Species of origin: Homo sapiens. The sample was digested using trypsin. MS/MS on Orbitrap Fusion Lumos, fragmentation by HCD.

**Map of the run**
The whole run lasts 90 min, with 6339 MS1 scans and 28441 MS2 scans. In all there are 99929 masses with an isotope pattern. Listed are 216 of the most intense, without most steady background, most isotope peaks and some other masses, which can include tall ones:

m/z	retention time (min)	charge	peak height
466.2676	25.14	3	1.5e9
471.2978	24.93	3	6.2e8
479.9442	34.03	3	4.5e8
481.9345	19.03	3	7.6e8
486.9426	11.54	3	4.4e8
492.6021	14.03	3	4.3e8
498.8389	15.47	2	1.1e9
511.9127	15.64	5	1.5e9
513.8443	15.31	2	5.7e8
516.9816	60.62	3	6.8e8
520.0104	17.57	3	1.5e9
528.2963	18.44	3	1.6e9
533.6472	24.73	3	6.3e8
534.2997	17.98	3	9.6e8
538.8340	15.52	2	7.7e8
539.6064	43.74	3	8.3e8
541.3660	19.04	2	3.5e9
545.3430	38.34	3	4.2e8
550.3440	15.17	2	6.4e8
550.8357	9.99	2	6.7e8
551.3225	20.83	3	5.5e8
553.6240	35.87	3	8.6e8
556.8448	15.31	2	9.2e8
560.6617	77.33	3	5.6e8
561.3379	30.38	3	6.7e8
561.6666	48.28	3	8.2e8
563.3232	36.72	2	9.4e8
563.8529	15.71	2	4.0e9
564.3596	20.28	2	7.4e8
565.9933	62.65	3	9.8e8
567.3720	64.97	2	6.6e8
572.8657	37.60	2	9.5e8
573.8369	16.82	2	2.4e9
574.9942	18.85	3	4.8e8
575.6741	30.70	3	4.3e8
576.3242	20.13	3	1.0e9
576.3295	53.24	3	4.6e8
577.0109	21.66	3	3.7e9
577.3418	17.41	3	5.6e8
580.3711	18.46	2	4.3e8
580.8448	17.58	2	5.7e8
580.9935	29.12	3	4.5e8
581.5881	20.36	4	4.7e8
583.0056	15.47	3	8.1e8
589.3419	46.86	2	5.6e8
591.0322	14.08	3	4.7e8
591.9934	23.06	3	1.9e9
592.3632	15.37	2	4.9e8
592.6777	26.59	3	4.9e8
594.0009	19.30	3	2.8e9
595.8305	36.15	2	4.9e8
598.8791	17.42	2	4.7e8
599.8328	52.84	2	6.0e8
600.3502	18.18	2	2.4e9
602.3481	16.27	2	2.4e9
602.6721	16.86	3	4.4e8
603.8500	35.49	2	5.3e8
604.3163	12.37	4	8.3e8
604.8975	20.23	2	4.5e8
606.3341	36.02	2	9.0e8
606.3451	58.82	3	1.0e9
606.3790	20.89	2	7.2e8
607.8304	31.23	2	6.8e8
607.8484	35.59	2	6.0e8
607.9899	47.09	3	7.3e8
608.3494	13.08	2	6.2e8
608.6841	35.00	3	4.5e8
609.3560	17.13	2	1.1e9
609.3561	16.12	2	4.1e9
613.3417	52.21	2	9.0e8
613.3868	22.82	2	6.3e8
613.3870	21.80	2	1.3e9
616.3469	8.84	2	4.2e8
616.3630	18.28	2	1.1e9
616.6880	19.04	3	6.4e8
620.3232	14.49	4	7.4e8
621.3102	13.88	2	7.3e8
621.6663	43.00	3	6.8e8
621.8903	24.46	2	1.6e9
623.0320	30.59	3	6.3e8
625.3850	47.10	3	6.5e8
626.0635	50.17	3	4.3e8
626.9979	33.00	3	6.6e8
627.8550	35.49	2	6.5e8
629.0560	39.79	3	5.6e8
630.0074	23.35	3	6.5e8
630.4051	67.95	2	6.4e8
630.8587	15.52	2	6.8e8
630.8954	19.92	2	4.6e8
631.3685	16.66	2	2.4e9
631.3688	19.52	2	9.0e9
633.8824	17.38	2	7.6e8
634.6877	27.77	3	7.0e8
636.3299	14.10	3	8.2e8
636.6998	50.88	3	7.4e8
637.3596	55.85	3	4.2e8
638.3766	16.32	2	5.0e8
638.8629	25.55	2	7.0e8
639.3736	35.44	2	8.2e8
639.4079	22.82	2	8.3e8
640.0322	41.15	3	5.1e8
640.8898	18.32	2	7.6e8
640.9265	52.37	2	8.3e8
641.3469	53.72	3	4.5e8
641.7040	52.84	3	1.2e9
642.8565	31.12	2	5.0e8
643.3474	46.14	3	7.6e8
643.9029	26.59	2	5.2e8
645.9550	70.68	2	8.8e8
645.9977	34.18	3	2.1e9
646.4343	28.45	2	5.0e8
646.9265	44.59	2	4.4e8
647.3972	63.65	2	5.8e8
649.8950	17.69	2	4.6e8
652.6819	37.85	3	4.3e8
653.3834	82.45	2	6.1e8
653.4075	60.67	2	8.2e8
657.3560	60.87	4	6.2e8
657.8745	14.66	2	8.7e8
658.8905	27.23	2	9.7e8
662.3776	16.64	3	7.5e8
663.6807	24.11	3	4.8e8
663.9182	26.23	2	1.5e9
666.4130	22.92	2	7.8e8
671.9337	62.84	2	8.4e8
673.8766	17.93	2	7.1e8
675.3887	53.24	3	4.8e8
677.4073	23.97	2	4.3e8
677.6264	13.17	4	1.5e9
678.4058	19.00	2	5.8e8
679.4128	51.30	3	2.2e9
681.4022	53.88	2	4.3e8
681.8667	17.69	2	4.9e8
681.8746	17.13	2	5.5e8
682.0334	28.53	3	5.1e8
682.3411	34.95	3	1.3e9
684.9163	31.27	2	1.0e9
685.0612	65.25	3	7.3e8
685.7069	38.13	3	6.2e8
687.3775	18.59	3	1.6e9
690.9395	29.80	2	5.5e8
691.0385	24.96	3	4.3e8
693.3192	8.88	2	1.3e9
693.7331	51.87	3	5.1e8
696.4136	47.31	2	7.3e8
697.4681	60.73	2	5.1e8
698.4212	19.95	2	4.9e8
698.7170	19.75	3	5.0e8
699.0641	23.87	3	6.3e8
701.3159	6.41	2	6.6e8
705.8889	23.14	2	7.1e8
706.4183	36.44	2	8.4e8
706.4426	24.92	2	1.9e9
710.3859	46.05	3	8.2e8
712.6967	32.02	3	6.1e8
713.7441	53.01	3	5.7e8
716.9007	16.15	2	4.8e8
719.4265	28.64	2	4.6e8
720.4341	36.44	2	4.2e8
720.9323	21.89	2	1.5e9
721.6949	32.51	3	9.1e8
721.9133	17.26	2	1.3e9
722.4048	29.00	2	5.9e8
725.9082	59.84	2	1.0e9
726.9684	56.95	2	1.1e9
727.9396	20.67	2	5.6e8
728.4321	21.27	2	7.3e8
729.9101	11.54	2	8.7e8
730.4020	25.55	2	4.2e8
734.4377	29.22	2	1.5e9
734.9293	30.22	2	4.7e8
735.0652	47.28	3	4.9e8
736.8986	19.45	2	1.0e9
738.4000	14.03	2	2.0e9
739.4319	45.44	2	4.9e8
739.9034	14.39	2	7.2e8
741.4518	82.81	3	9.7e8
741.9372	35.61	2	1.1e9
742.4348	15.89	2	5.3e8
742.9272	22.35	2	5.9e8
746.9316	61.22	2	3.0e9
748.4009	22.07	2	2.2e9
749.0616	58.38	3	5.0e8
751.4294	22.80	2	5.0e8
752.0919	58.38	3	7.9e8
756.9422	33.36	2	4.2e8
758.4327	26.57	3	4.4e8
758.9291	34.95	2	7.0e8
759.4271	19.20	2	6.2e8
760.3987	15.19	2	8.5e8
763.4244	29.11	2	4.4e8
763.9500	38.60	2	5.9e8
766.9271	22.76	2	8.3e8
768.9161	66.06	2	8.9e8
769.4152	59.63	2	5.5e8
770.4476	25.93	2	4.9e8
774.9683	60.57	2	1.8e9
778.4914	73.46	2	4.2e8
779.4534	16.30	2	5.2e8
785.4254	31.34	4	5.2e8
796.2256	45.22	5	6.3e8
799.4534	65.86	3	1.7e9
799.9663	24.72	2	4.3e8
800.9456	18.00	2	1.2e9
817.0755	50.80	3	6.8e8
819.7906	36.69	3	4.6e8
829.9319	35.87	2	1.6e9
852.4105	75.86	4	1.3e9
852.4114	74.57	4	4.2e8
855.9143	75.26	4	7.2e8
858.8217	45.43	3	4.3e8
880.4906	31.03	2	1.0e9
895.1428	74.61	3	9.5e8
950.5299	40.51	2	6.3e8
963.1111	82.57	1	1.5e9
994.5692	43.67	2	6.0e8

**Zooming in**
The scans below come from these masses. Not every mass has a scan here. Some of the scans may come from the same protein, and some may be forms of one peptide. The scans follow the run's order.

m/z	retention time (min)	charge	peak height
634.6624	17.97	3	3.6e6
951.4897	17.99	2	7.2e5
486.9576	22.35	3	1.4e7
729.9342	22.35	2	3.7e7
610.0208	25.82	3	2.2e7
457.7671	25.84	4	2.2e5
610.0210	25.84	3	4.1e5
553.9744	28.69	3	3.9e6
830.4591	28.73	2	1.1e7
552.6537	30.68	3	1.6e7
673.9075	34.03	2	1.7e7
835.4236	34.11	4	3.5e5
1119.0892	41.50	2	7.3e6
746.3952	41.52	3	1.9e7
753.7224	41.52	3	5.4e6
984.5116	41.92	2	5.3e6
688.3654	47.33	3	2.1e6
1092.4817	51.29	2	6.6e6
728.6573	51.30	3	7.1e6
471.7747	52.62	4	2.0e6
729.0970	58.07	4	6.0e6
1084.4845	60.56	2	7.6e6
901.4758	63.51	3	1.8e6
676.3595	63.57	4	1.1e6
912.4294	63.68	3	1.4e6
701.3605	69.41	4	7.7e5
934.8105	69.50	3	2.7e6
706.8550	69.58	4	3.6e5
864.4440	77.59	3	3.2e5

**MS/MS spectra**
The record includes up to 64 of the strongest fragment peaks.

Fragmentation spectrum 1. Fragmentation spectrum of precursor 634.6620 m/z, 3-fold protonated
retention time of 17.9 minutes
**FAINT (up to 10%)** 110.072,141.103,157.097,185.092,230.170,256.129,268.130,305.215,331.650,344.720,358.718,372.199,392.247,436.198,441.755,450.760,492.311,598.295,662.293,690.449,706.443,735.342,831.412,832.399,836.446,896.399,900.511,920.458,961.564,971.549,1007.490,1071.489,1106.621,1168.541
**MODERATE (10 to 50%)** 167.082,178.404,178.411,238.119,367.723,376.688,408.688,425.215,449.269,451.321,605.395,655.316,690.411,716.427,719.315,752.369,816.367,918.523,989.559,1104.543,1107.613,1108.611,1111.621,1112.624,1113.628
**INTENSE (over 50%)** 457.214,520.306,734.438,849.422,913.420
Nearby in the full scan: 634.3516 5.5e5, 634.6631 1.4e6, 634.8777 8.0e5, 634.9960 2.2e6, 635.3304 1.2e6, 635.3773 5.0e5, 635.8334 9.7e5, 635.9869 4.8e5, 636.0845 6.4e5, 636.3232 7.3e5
Best hit: [TMTpro]-SGALTPSAPPGPEM[Oxidation]NR, 0.99
Source protein: Protein transport protein Sec16A (SEC16A, O15027)
Marked peaks: y3 at 436.198; y5 at 662.293; y5++ at 331.650; y6 at 719.315; y7 at 816.367; y7++ at 408.688; y8 at 913.420; y8++ at 457.214; y10 at 1071.489; y11 at 1168.541; b1 at 392.247; b2 at 449.269; b3 at 520.306; b5 at 734.438; b7 at 918.523; b8 at 989.559; y3-CH4SO at 372.199; y5-CH4SO at 598.295; y6-CH4SO at 655.316; y7-CH4SO at 752.369; y7-CH4SO++ at 376.688; y8-CH4SO at 849.422; y8-NH3 at 896.399; y8-CH4SO++ at 425.215; y9-CH4SO at 920.458; y10-CH4SO at 1007.490; y11-CH4SO at 1104.543; b5-H2O at 716.427; b7-H2O at 900.511; b8-H2O at 971.549; a3 at 492.311; a5 at 706.443; a8 at 961.564; internal PS-CO at 157.097; internal PS-H2O at 167.082; internal PS at 185.092; internal PSA-H2O at 238.119; internal PSA at 256.129; whole tag at 305.215

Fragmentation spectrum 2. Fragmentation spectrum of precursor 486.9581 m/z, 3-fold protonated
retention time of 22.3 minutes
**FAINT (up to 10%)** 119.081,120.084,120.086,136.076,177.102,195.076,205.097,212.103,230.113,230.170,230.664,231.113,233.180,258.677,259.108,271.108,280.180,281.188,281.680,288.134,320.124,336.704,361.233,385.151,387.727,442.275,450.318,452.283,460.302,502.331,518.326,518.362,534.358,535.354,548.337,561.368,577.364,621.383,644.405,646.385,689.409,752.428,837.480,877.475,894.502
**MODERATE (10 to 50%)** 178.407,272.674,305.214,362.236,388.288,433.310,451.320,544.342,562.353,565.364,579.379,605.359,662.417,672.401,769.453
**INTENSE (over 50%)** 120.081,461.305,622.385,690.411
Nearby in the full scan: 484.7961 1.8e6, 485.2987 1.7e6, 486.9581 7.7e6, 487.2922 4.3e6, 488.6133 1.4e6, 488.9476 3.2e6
Best hit: [TMTpro]-GVTQFGNK[TMTpro], 0.99
Source protein: Cleavage and polyadenylation specificity factor subunit 5 (NUDT21, O43809)
Marked peaks: y1 at 451.320; y2 at 565.364; y3 at 622.385; y4 at 769.453; b1 at 362.236; b2 at 461.305; b3 at 562.353; b4 at 690.411; b5 at 837.480; b6 at 894.502; y2-NH3 at 548.337; y3-NH3 at 605.359; y4-NH3 at 752.428; b3-H2O at 544.342; b4-H2O at 672.401; b6-NH3 at 877.475; a2 at 433.310; a3 at 534.358; a4 at 662.417; internal FG-CO at 177.102; internal FG at 205.097; internal TQ-H2O at 212.103; internal TQ at 230.113; imm F at 120.081; whole tag at 305.214

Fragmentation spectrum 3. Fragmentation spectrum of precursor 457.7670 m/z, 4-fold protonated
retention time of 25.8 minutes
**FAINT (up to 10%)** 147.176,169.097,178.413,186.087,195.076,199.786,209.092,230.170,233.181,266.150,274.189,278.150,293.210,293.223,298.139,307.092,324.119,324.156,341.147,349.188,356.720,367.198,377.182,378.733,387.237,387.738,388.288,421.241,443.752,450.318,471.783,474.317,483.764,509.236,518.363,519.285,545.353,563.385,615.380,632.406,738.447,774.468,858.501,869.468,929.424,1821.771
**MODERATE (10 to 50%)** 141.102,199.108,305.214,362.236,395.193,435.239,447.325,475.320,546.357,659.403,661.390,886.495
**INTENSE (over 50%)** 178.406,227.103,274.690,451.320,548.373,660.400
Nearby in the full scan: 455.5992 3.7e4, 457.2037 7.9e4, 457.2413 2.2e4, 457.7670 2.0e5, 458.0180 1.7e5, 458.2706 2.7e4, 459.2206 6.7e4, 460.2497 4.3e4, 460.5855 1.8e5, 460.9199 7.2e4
Best hit: [TMTpro]-GLANPEPAPEPK[TMTpro], 0.99
Source protein: Protein transport protein Sec16A (SEC16A, O15027)
Marked peaks: y1 at 451.320; y2 at 548.373; y2++ at 274.690; y4 at 774.468; y4++ at 387.738; y6++ at 471.783; b1 at 362.236; b2 at 475.320; b3 at 546.357; b4 at 660.400; b6 at 886.495; y3-H2O at 659.403; y4-H2O++ at 378.733; b6-NH3 at 869.468; a2 at 447.325; a3 at 518.363; a4 at 632.406; a6 at 858.501; internal PA-CO at 141.102; internal PA at 169.097; internal AN at 186.087; internal PE-CO at 199.108; internal PE-H2O at 209.092; internal PE at 227.103; internal PAP at 266.150; internal EPA at 298.139; internal PEP at 324.156; internal NPE at 341.147; internal PEPA at 395.193; whole tag at 305.214

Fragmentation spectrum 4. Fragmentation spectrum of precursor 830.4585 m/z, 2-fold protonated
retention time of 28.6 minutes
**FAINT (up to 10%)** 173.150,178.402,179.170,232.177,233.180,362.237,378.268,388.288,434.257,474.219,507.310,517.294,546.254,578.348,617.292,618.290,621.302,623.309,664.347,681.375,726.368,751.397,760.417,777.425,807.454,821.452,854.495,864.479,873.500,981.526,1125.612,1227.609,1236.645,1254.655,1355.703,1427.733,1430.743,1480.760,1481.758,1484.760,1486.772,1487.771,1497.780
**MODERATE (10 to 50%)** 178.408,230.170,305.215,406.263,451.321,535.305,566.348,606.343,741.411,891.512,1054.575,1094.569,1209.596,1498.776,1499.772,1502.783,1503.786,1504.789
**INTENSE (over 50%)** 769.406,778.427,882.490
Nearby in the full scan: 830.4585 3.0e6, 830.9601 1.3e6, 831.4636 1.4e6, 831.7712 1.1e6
Best hit: [TMTpro]-TEAYLPDDK[TMTpro], 0.99
Source protein: Protein transport protein Sec16A (SEC16A, O15027)
Marked peaks: y1 at 451.321; y2 at 566.348; y3 at 681.375; y4 at 778.427; y5 at 891.512; y6 at 1054.575; y7 at 1125.612; y8 at 1254.655; b1 at 406.263; b2 at 535.305; b3 at 606.343; b4 at 769.406; b5 at 882.490; b7 at 1094.569; b8 at 1209.596; y3-NH3 at 664.347; y4-H2O at 760.417; y5-H2O at 873.500; y8-H2O at 1236.645; b2-H2O at 517.294; b4-H2O at 751.397; b5-H2O at 864.479; a1 at 378.268; a2 at 507.310; a3 at 578.348; a4 at 741.411; a5 at 854.495; precursor-H2O++ at 821.452; whole tag at 305.215

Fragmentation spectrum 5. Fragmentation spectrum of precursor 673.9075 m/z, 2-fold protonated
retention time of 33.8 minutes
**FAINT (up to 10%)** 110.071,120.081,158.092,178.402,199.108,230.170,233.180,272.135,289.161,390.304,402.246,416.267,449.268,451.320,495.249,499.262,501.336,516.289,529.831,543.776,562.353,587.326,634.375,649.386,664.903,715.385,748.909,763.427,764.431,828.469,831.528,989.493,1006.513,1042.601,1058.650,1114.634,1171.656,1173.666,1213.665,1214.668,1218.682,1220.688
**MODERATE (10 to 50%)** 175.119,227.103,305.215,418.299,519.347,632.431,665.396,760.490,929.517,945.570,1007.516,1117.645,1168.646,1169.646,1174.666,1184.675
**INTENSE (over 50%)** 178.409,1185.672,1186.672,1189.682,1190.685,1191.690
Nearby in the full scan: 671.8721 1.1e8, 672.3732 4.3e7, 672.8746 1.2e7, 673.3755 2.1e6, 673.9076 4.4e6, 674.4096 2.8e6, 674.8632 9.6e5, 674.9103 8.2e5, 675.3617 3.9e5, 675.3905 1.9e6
Best hit: [TMTpro]-LTIQANLNR, 0.99
Source protein: General transcription factor 3C polypeptide 4 (GTF3C4, Q9UKN8)
Marked peaks: y1 at 175.119; y2 at 289.161; y3 at 402.246; y4 at 516.289; y5 at 587.326; y6 at 715.385; y7 at 828.469; y8 at 929.517; b1 at 418.299; b2 at 519.347; b3 at 632.431; b4 at 760.490; b5 at 831.528; b6 at 945.570; b7 at 1058.650; y1-NH3 at 158.092; y2-NH3 at 272.135; y4-NH3 at 499.262; b2-H2O at 501.336; a1 at 390.304; precursor-H2O++ at 664.903; precursor-NH3++ at 665.396; whole tag at 305.215

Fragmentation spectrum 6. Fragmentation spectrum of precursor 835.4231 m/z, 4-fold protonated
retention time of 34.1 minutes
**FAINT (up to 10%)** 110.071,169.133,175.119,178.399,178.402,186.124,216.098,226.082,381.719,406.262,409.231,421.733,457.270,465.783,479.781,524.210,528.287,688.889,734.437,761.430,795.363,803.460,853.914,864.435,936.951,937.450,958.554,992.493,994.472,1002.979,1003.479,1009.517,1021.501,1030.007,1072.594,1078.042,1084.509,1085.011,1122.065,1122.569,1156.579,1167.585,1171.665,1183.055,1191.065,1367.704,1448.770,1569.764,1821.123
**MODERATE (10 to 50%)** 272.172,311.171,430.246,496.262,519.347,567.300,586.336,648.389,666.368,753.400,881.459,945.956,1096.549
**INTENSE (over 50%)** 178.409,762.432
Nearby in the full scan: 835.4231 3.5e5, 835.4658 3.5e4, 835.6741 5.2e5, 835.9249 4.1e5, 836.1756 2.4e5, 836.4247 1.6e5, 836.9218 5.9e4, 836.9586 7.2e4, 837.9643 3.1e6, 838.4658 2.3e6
Best hit: [TMTpro]-TLENPVNVYNPSHSDSLASQQSVASHPR, 0.99
Source protein: Protein transport protein Sec16A (SEC16A, O15027)
Marked peaks: y1 at 175.119; y2 at 272.172; y3 at 409.231; y4 at 496.262; y5 at 567.300; y6 at 666.368; y7 at 753.400; y8 at 881.459; y9 at 1009.517; y10 at 1096.549; y11 at 1167.585; y13 at 1367.704; y15 at 1569.764; y16++ at 853.914; y18++ at 945.956; y19++ at 1002.979; y20++ at 1084.509; y22++ at 1191.065; b1 at 406.262; b2 at 519.347; b3 at 648.389; b4 at 762.432; b6 at 958.554; b7 at 1072.594; b8 at 1171.665; b10 at 1448.770; b16++ at 1030.007; b18++ at 1122.065; y8-NH3 at 864.435; y9-NH3 at 992.493; y18-H2O++ at 936.951; y18-NH3++ at 937.450; y19-NH3++ at 994.472; b16-NH3++ at 1021.501; b17-NH3++ at 1078.042; b19-H2O++ at 1156.579; a4 at 734.437; internal SQ at 216.098; internal NPV at 311.171; internal PSHSD at 524.210; imm H at 110.071; y19++ M+1 at 1003.479; y20++ M+1 at 1085.011; b18++ M+1 at 1122.569

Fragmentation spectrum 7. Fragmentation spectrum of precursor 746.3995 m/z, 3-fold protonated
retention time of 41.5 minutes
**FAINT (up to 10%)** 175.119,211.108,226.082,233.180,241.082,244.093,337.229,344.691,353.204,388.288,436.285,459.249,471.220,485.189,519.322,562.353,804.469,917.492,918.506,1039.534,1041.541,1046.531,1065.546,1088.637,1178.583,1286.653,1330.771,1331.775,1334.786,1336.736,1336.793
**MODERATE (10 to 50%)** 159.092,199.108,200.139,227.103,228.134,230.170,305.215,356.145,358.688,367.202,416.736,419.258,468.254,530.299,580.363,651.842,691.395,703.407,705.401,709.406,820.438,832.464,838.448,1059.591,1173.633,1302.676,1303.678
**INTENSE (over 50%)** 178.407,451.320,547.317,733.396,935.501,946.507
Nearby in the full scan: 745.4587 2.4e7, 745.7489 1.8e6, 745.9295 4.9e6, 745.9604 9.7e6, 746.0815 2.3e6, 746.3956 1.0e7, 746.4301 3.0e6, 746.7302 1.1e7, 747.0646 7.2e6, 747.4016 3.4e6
Best hit: [TMTpro]-NQWVNLNEPEEEK[TMTpro], 0.90
Source protein: Protein transport protein Sec16A (SEC16A, O15027)
Marked peaks: y1 at 451.320; y2 at 580.363; y3 at 709.406; y4 at 838.448; y5 at 935.501; y5++ at 468.254; y7 at 1178.583; b1 at 419.258; b2 at 547.317; b3 at 733.396; b4 at 832.464; b5 at 946.507; b6 at 1059.591; b7 at 1173.633; b8 at 1302.676; y2-H2O at 562.353; y3-H2O at 691.395; y4-H2O at 820.438; y5-H2O at 917.492; y5-H2O++ at 459.249; y6-H2O at 1046.531; a2 at 519.322; a3 at 705.401; a4 at 804.469; internal EP-CO at 199.108; internal NL-CO at 200.139; internal NE-H2O at 226.082; internal EP at 227.103; internal NL at 228.134; internal NE at 244.093; internal EPE at 356.145; internal NLNE at 471.220; internal EPEE at 485.189; imm W at 159.092; whole tag at 305.215; b8 M+1 at 1303.678

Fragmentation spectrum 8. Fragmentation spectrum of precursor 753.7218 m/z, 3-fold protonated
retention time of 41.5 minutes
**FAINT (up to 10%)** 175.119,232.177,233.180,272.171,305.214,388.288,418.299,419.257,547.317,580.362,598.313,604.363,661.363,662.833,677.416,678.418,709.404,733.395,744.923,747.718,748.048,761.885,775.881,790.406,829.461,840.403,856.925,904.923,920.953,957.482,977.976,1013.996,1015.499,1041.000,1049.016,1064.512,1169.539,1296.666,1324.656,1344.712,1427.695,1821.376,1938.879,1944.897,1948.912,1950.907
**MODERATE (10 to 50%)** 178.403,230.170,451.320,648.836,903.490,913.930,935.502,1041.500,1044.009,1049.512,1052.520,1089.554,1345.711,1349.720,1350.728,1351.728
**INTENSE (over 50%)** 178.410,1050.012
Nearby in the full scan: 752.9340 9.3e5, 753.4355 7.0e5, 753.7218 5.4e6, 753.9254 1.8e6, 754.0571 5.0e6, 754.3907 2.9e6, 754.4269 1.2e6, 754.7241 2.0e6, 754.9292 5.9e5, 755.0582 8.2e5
Best hit: [TMTpro]-NQWVNLNEPEEEK[TMTpro] + a sodium ion in place of a proton (+21.982 Da) (site open), 0.40
Source protein: Protein transport protein Sec16A (SEC16A, O15027), if the peptide is right
Marked peaks: y1 at 451.320; y2 at 580.362; y3 at 709.404; y5 at 957.482; y9 at 1427.695; y11++ at 856.925; y12++ at 920.953; b1 at 419.257; b2 at 547.317; b3 at 733.395; precursor-H2O+++ at 747.718; precursor-NH3+++ at 748.048; whole tag at 305.214

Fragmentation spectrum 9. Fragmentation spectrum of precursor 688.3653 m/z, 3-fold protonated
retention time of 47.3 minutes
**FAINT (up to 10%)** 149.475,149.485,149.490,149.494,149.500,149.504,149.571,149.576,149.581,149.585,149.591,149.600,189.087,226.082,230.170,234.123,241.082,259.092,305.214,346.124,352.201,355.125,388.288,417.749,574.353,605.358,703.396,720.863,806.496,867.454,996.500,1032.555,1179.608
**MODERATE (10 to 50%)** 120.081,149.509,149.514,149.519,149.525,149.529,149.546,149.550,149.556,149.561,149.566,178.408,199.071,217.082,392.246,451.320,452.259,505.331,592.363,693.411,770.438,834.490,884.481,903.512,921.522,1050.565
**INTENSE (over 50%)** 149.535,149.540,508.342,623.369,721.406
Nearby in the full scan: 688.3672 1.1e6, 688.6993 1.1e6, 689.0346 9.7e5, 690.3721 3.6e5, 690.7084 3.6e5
Best hit: [TMTpro]-SLSELSEENFDGK[TMTpro], 0.99
Source protein: Protein transport protein Sec16A (SEC16A, O15027)
Marked peaks: y1 at 451.320; y2 at 508.342; y3 at 623.369; y4 at 770.438; y5 at 884.481; b1 at 392.246; b2 at 505.331; b3 at 592.363; b4 at 721.406; b5 at 834.490; b6 at 921.522; b7 at 1050.565; b8 at 1179.608; y3-H2O at 605.358; y5-NH3 at 867.454; y6-NH3 at 996.500; b3-H2O at 574.353; b4-H2O at 703.396; b6-H2O at 903.512; b7-H2O at 1032.555; a4 at 693.411; a5 at 806.496; internal SE-CO at 189.087; internal SE-H2O at 199.071; internal SE at 217.082; internal EE-H2O at 241.082; internal EE at 259.092; internal SEE at 346.124; imm F at 120.081; whole tag at 305.214

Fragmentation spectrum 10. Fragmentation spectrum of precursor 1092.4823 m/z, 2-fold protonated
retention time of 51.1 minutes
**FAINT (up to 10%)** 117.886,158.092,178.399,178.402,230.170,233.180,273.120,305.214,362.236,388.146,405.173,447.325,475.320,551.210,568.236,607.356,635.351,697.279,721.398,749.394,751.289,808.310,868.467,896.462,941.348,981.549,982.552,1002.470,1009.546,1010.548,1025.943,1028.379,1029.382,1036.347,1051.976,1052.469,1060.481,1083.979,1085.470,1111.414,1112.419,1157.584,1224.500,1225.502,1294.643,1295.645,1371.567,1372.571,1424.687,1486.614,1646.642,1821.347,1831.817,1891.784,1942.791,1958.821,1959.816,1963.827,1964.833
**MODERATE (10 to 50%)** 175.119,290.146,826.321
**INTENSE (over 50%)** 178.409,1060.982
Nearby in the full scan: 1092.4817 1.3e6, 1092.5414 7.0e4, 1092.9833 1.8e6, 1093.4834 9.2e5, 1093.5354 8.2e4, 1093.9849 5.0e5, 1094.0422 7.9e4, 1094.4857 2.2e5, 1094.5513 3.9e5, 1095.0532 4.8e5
Best hit: [TMTpro]-GLC[Carbamidomethyl]NFLM[Oxidation]SDEEYDDR, 0.99
Source protein: General transcription factor 3C polypeptide 4 (GTF3C4, Q9UKN8)
Marked peaks: y1 at 175.119; y2 at 290.146; y3 at 405.173; y4 at 568.236; y5 at 697.279; y6 at 826.321; y7 at 941.348; y8 at 1028.379; b1 at 362.236; b2 at 475.320; b3 at 635.351; b4 at 749.394; b5 at 896.462; b6 at 1009.546; y1-NH3 at 158.092; y2-NH3 at 273.120; y3-NH3 at 388.146; y4-NH3 at 551.210; y6-H2O at 808.310; y9-CH4SO at 1111.414; y10-CH4SO at 1224.500; y11-CH4SO at 1371.567; b9-CH4SO at 1294.643; a2 at 447.325; a3 at 607.356; a4 at 721.398; a5 at 868.467; a6 at 981.549; precursor-CH4SO++ at 1060.481; whole tag at 305.214; b6 M+1 at 1010.548; y8 M+1 at 1029.382; y10-CH4SO M+1 at 1225.502

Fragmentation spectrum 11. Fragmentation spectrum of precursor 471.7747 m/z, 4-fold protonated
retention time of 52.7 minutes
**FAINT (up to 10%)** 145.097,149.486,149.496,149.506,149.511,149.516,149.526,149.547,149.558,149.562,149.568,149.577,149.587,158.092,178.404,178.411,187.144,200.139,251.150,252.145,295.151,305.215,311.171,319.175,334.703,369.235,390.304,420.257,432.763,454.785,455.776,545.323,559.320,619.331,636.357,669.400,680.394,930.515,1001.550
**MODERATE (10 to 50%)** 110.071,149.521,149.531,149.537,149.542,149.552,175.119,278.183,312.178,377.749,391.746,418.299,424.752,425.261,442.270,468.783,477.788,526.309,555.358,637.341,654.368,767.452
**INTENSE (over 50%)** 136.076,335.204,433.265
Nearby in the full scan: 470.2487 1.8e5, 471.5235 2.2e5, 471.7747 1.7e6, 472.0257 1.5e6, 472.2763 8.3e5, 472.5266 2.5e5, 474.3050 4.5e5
Best hit: [TMTpro]-IHNLTAYLQTLHR, 0.99
Source protein: Vacuolar protein sorting-associated protein 11 homolog (VPS11, Q9H270)
Marked peaks: y1 at 175.119; y2 at 312.178; y3 at 425.261; y4 at 526.309; y5 at 654.368; y6 at 767.452; y7 at 930.515; y8 at 1001.550; b1 at 418.299; b2 at 555.358; b2++ at 278.183; b3 at 669.400; b3++ at 335.204; b4++ at 391.746; b5++ at 442.270; b6++ at 477.788; b7++ at 559.320; y1-NH3 at 158.092; y2-NH3 at 295.151; y5-H2O at 636.357; y5-NH3 at 637.341; y5-NH3++ at 319.175; b5-H2O++ at 433.265; b6-H2O++ at 468.783; a1 at 390.304; internal LH at 251.150; imm H at 110.071; imm Y at 136.076; whole tag at 305.215

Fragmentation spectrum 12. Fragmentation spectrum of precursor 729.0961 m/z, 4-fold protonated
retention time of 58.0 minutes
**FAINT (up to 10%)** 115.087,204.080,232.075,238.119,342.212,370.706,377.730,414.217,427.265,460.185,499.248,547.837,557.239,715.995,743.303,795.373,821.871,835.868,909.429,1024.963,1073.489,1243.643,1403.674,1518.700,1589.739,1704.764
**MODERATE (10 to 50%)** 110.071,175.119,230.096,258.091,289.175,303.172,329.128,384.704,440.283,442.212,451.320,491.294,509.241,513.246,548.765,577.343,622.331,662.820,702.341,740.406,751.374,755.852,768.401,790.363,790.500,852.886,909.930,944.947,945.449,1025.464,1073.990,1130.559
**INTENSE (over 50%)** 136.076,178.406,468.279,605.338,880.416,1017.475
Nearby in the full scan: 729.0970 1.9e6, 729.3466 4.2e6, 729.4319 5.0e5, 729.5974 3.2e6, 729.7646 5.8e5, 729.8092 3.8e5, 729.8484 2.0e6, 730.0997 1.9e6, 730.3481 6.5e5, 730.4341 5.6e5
Best hit: [TMTpro]-YHYPC[Carbamidomethyl]AIDADC[Carbamidomethyl]LLHEENFSVR, 0.99
Source protein: Transcription factor 20 (TCF20, Q9UGU0)
Marked peaks: y1 at 175.119; y5 at 622.331; y6 at 751.374; y7 at 880.416; y8 at 1017.475; y8++ at 509.241; y9 at 1130.559; y10 at 1243.643; y11 at 1403.674; y11++ at 702.341; y12 at 1518.700; y13 at 1589.739; y13++ at 795.373; y14 at 1704.764; y14++ at 852.886; y15++ at 909.429; y16++ at 944.947; y17++ at 1024.963; y18++ at 1073.489; y18+++ at 715.995; b1 at 468.279; b2 at 605.338; b2++ at 303.172; b3 at 768.401; b3++ at 384.704; b5++ at 513.246; b6++ at 548.765; b8++ at 662.820; b10++ at 755.852; b11++ at 835.868; a1 at 440.283; a2 at 577.343; a3 at 740.406; internal C[Carbamidomethyl]A-CO at 204.080; internal PC[Carbamidomethyl]-CO at 230.096; internal C[Carbamidomethyl]A at 232.075; internal PC[Carbamidomethyl] at 258.091; internal PC[Carbamidomethyl]A at 329.128; internal PC[Carbamidomethyl]AI at 442.212; internal C[Carbamidomethyl]AID at 460.185; internal PC[Carbamidomethyl]AID at 557.239; imm H at 110.071; imm Y at 136.076; y15++ M+1 at 909.930; y16++ M+1 at 945.449; y17++ M+1 at 1025.464; y18++ M+1 at 1073.990

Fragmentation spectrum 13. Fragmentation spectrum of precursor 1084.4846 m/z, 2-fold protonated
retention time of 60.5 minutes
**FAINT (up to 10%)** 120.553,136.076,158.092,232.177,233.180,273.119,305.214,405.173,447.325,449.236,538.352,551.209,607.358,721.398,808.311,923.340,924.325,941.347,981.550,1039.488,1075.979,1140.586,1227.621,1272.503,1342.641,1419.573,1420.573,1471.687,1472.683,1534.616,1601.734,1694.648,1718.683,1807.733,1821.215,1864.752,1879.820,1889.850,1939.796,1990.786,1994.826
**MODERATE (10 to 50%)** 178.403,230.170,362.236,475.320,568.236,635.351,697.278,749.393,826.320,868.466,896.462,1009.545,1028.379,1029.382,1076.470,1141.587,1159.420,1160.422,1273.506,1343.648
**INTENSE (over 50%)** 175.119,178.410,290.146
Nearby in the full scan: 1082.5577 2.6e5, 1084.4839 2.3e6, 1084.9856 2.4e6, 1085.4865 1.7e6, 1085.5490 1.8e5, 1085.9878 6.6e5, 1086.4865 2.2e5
Against scan 10, the neutral mass is about 16.00 Da lighter. Shared peaks include scan 10's y1, y2, y3, y4, y5, y6, y7 and y8.
Best hit: [TMTpro]-GLC[Carbamidomethyl]NFLMSDEEYDDR, 0.99
Source protein: General transcription factor 3C polypeptide 4 (GTF3C4, Q9UKN8)
Marked peaks: y1 at 175.119; y2 at 290.146; y3 at 405.173; y4 at 568.236; y5 at 697.278; y6 at 826.320; y7 at 941.347; y8 at 1028.379; y9 at 1159.420; y10 at 1272.503; y11 at 1419.573; b1 at 362.236; b2 at 475.320; b3 at 635.351; b4 at 749.393; b5 at 896.462; b6 at 1009.545; b7 at 1140.586; b8 at 1227.621; b9 at 1342.641; b10 at 1471.687; y1-NH3 at 158.092; y2-NH3 at 273.119; y4-NH3 at 551.209; y6-H2O at 808.311; y7-H2O at 923.340; y7-NH3 at 924.325; a2 at 447.325; a3 at 607.358; a4 at 721.398; a5 at 868.466; a6 at 981.550; precursor-NH3++ at 1075.979; imm Y at 136.076; whole tag at 305.214; y8 M+1 at 1029.382; b7 M+1 at 1141.587; y9 M+1 at 1160.422; y11 M+1 at 1420.573; b10 M+1 at 1472.683

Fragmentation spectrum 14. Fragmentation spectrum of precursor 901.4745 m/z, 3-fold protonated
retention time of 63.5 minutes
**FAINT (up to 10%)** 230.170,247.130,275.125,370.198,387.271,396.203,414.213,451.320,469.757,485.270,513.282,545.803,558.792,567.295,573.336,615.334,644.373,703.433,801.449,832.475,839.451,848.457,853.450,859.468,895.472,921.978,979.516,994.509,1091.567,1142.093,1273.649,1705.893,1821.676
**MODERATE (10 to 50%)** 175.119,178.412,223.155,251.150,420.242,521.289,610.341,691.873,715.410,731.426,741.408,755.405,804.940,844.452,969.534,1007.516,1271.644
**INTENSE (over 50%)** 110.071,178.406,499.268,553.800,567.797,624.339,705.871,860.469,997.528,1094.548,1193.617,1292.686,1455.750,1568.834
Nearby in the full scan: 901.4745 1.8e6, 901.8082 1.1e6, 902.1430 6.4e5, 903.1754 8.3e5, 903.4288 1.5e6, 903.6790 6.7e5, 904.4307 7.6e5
Best hit: [TMTpro]-DTPLEHHLYVVSYEAAGEIVR, 0.99
Source protein: Dipeptidyl peptidase 9 (DPP9, Q86TI2)
Marked peaks: y1 at 175.119; y3 at 387.271; y5 at 573.336; y6 at 644.373; y7 at 715.410; y8 at 844.452; y9 at 1007.516; y10 at 1094.548; y11 at 1193.617; y12 at 1292.686; y13 at 1455.750; y14 at 1568.834; y15 at 1705.893; y15++ at 853.450; y16++ at 921.978; y19++ at 1091.567; y20++ at 1142.093; b1 at 420.242; b2 at 521.289; b4 at 731.426; b5 at 860.469; b6 at 997.528; b6++ at 499.268; b7++ at 567.797; b8++ at 624.339; b9++ at 705.871; b10++ at 755.405; b11++ at 804.940; b12++ at 848.457; b14++ at 994.509; y8-NH3++ at 414.213; b6-H2O at 979.516; b7-H2O++ at 558.792; b8-H2O++ at 615.334; b12-H2O++ at 839.451; a4 at 703.433; a5 at 832.475; a6 at 969.534; precursor-H2O+++ at 895.472; internal HL-CO at 223.155; internal HH-CO at 247.130; internal HL at 251.150; internal HH at 275.125; internal HLYV at 513.282; imm H at 110.071

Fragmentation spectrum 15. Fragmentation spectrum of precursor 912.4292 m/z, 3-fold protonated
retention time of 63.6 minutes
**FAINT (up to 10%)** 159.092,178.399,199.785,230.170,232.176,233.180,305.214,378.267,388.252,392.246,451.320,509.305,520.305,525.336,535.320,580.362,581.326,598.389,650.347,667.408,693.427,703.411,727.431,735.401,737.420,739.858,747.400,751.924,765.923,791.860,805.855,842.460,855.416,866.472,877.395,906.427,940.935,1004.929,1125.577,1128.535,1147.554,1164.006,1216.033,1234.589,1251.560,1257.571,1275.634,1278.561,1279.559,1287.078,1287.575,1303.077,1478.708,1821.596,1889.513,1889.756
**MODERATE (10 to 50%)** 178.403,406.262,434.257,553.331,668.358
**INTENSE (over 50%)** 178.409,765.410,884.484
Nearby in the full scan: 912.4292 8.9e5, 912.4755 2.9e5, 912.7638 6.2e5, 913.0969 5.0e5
Best hit: no reliable match

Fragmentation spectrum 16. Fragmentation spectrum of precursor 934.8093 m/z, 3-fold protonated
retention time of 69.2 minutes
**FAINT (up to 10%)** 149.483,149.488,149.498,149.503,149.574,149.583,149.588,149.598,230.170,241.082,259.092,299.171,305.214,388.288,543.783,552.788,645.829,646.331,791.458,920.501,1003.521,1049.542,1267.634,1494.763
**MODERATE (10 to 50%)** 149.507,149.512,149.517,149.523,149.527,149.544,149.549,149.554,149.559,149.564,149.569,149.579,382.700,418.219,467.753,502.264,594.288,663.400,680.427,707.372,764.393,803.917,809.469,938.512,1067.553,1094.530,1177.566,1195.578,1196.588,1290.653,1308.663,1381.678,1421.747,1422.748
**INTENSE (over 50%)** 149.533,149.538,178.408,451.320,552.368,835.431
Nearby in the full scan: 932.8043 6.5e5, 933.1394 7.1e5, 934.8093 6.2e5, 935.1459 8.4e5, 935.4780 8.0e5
Best hit: [TMTpro]-C[Carbamidomethyl]ELGAVC[Carbamidomethyl]TIINAEEEEQTK[TMTpro], 0.99
Source protein: Transcription factor 20 (TCF20, Q9UGU0)
Marked peaks: y1 at 451.320; y2 at 552.368; y3 at 680.427; y4 at 809.469; y5 at 938.512; y6 at 1067.553; y7 at 1196.588; y8 at 1267.634; y9 at 1381.678; y10 at 1494.763; b2 at 594.288; b3 at 707.372; b4 at 764.393; b5 at 835.431; b7 at 1094.530; b8 at 1195.578; b9 at 1308.663; b10 at 1421.747; y3-NH3 at 663.400; y4-H2O at 791.458; y5-H2O at 920.501; y6-H2O at 1049.542; b8-H2O at 1177.566; b9-H2O at 1290.653; internal EE-H2O at 241.082; internal EE at 259.092; internal INA at 299.171; whole tag at 305.214; b10 M+1 at 1422.748

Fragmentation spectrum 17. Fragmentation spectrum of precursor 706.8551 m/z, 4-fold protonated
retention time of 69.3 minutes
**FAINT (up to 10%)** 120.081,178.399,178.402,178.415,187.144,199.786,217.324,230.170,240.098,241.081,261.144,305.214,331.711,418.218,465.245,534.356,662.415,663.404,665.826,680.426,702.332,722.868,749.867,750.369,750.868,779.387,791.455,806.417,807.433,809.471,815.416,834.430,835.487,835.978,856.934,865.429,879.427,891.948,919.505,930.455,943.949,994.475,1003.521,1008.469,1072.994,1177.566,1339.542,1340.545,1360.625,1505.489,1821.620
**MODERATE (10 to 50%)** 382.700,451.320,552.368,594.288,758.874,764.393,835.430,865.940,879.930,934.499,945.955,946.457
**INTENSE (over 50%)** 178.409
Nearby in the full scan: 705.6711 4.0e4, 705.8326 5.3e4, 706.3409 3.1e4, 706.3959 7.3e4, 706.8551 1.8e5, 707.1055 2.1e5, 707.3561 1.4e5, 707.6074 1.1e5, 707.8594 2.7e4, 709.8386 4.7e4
Relative to scan 16, this peptide measures about 21.99 Da heavier. Shared peaks include that scan's b2, b4, b5, y1, y2, y3 and y4.
Best hit: [TMTpro]-C[Carbamidomethyl]ELGAVC[Carbamidomethyl]TIINAEEEEQTK[TMTpro] + a sodium ion in place of a proton (+21.982 Da) (site open), 0.90
Source protein: Transcription factor 20 (TCF20, Q9UGU0)
Marked peaks: y1 at 451.320; y2 at 552.368; y3 at 680.426; y4 at 809.471; y9++ at 702.332; y10++ at 758.874; y11++ at 815.416; y12++ at 865.940; y13++ at 945.955; b1 at 465.245; b2 at 594.288; b4 at 764.393; b5 at 835.430; b6 at 934.499; y2-H2O at 534.356; y3-H2O at 662.415; y3-NH3 at 663.404; y3-H2O++ at 331.711; y4-H2O at 791.455; y10-H2O++ at 749.867; y11-H2O++ at 806.417; y12-H2O++ at 856.934; b8-H2O at 1177.566; a5 at 807.433; whole tag at 305.214; y10-H2O++ M+1 at 750.369; y10-H2O++ M+2 at 750.868; y13++ M+1 at 946.457

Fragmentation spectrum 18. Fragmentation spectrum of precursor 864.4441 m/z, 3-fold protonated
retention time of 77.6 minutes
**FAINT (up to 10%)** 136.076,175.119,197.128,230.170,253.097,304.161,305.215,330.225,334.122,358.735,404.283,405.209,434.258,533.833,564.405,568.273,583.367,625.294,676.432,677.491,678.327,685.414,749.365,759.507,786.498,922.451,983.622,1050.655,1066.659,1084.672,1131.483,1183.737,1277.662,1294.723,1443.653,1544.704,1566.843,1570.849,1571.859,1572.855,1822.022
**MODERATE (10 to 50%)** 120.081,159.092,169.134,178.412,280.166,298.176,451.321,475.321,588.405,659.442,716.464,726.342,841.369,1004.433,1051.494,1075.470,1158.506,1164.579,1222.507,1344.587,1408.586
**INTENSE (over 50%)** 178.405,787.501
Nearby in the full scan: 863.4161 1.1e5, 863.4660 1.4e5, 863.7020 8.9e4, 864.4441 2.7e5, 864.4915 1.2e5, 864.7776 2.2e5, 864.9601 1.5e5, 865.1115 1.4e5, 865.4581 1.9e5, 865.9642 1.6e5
Best hit: [TMTpro]-VAIAGAPVTVWM[Oxidation]AYDTGYTER, 0.99
Source protein: Dipeptidyl peptidase 9 (DPP9, Q86TI2)
Marked peaks: y1 at 175.119; y2 at 304.161; y3 at 405.209; y4 at 568.273; y5 at 625.294; y6 at 726.342; y7 at 841.369; y8 at 1004.433; y9 at 1075.470; y10 at 1222.507; y11 at 1408.586; b1 at 404.283; b2 at 475.321; b3 at 588.405; b4 at 659.442; b5 at 716.464; b6 at 787.501; b8 at 983.622; b9 at 1084.672; b10 at 1183.737; y10-CH4SO at 1158.506; y11-CH4SO at 1344.587; y12-CH4SO at 1443.653; y13-CH4SO at 1544.704; b9-H2O at 1066.659; a6 at 759.507; internal PV-CO at 169.134; internal PV at 197.128; internal PVT-H2O at 280.166; internal PVT at 298.176; internal WM[Oxidation] at 334.122; imm Y at 136.076; imm W at 159.092; whole tag at 305.215

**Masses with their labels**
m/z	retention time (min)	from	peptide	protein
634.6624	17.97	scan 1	[TMTpro]-SGALTPSAPPGPEM[Oxidation]NR	SEC16A
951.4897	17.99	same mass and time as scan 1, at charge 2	[TMTpro]-SGALTPSAPPGPEM[Oxidation]NR	SEC16A
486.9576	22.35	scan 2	[TMTpro]-GVTQFGNK[TMTpro]	NUDT21
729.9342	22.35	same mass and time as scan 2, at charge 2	[TMTpro]-GVTQFGNK[TMTpro]	NUDT21
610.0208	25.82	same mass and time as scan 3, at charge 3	[TMTpro]-GLANPEPAPEPK[TMTpro]	SEC16A
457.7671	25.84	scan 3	[TMTpro]-GLANPEPAPEPK[TMTpro]	SEC16A
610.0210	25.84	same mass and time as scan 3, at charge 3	[TMTpro]-GLANPEPAPEPK[TMTpro]	SEC16A
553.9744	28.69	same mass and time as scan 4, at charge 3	[TMTpro]-TEAYLPDDK[TMTpro]	SEC16A
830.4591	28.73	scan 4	[TMTpro]-TEAYLPDDK[TMTpro]	SEC16A
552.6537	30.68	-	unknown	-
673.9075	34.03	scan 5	[TMTpro]-LTIQANLNR	GTF3C4
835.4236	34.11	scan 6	[TMTpro]-TLENPVNVYNPSHSDSLASQQSVASHPR	SEC16A
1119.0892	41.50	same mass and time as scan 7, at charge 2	[TMTpro]-NQWVNLNEPEEEK[TMTpro]	SEC16A
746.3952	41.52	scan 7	[TMTpro]-NQWVNLNEPEEEK[TMTpro]	SEC16A
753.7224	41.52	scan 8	[TMTpro]-NQWVNLNEPEEEK[TMTpro] with a sodium ion in place of a proton (+21.982 Da); the site is not settled (only a guess)	SEC16A, if the peptide is right
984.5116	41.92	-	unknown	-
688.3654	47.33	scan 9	[TMTpro]-SLSELSEENFDGK[TMTpro]	SEC16A
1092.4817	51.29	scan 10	[TMTpro]-GLC[Carbamidomethyl]NFLM[Oxidation]SDEEYDDR	GTF3C4
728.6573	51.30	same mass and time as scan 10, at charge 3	[TMTpro]-GLC[Carbamidomethyl]NFLM[Oxidation]SDEEYDDR	GTF3C4
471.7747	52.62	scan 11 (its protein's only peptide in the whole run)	[TMTpro]-IHNLTAYLQTLHR	VPS11 (rests on one peptide)
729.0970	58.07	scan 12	[TMTpro]-YHYPC[Carbamidomethyl]AIDADC[Carbamidomethyl]LLHEENFSVR	TCF20
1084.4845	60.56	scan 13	[TMTpro]-GLC[Carbamidomethyl]NFLMSDEEYDDR	GTF3C4
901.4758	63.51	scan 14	[TMTpro]-DTPLEHHLYVVSYEAAGEIVR	DPP9
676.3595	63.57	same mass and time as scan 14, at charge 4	[TMTpro]-DTPLEHHLYVVSYEAAGEIVR	DPP9
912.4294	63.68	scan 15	unknown	-
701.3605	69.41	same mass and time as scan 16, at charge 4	[TMTpro]-C[Carbamidomethyl]ELGAVC[Carbamidomethyl]TIINAEEEEQTK[TMTpro]	TCF20
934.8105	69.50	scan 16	[TMTpro]-C[Carbamidomethyl]ELGAVC[Carbamidomethyl]TIINAEEEEQTK[TMTpro]	TCF20
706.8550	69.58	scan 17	[TMTpro]-C[Carbamidomethyl]ELGAVC[Carbamidomethyl]TIINAEEEEQTK[TMTpro] plus a sodium ion in place of a proton (+21.982 Da), site not determined	TCF20
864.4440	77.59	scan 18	[TMTpro]-VAIAGAPVTVWM[Oxidation]AYDTGYTER	DPP9

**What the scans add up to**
- Scans 1, 3, 4, 6, 7 and 9: 6 peptides of Protein transport protein Sec16A (SEC16A, O15027). These scans cover residues 125-140, 1001-1028, 2037-2049, 2119-2127, 2138-2150 and 2253-2264 of its 2357 residues. Scan 8 may belong here too.
- Scans 5, 10 and 13: 2 peptides of General transcription factor 3C polypeptide 4 (GTF3C4, Q9UKN8). These scans cover residues 191-199 and 711-725 of its 822 residues.
- Scans 12, 16 and 17: 2 peptides of Transcription factor 20 (TCF20, Q9UGU0). These scans cover residues 1641-1659 and 1908-1928 of its 1960 residues.
- Scans 14 and 18: 2 peptides of Dipeptidyl peptidase 9 (DPP9, Q86TI2). These scans cover residues 520-540 and 749-769 of its 863 residues.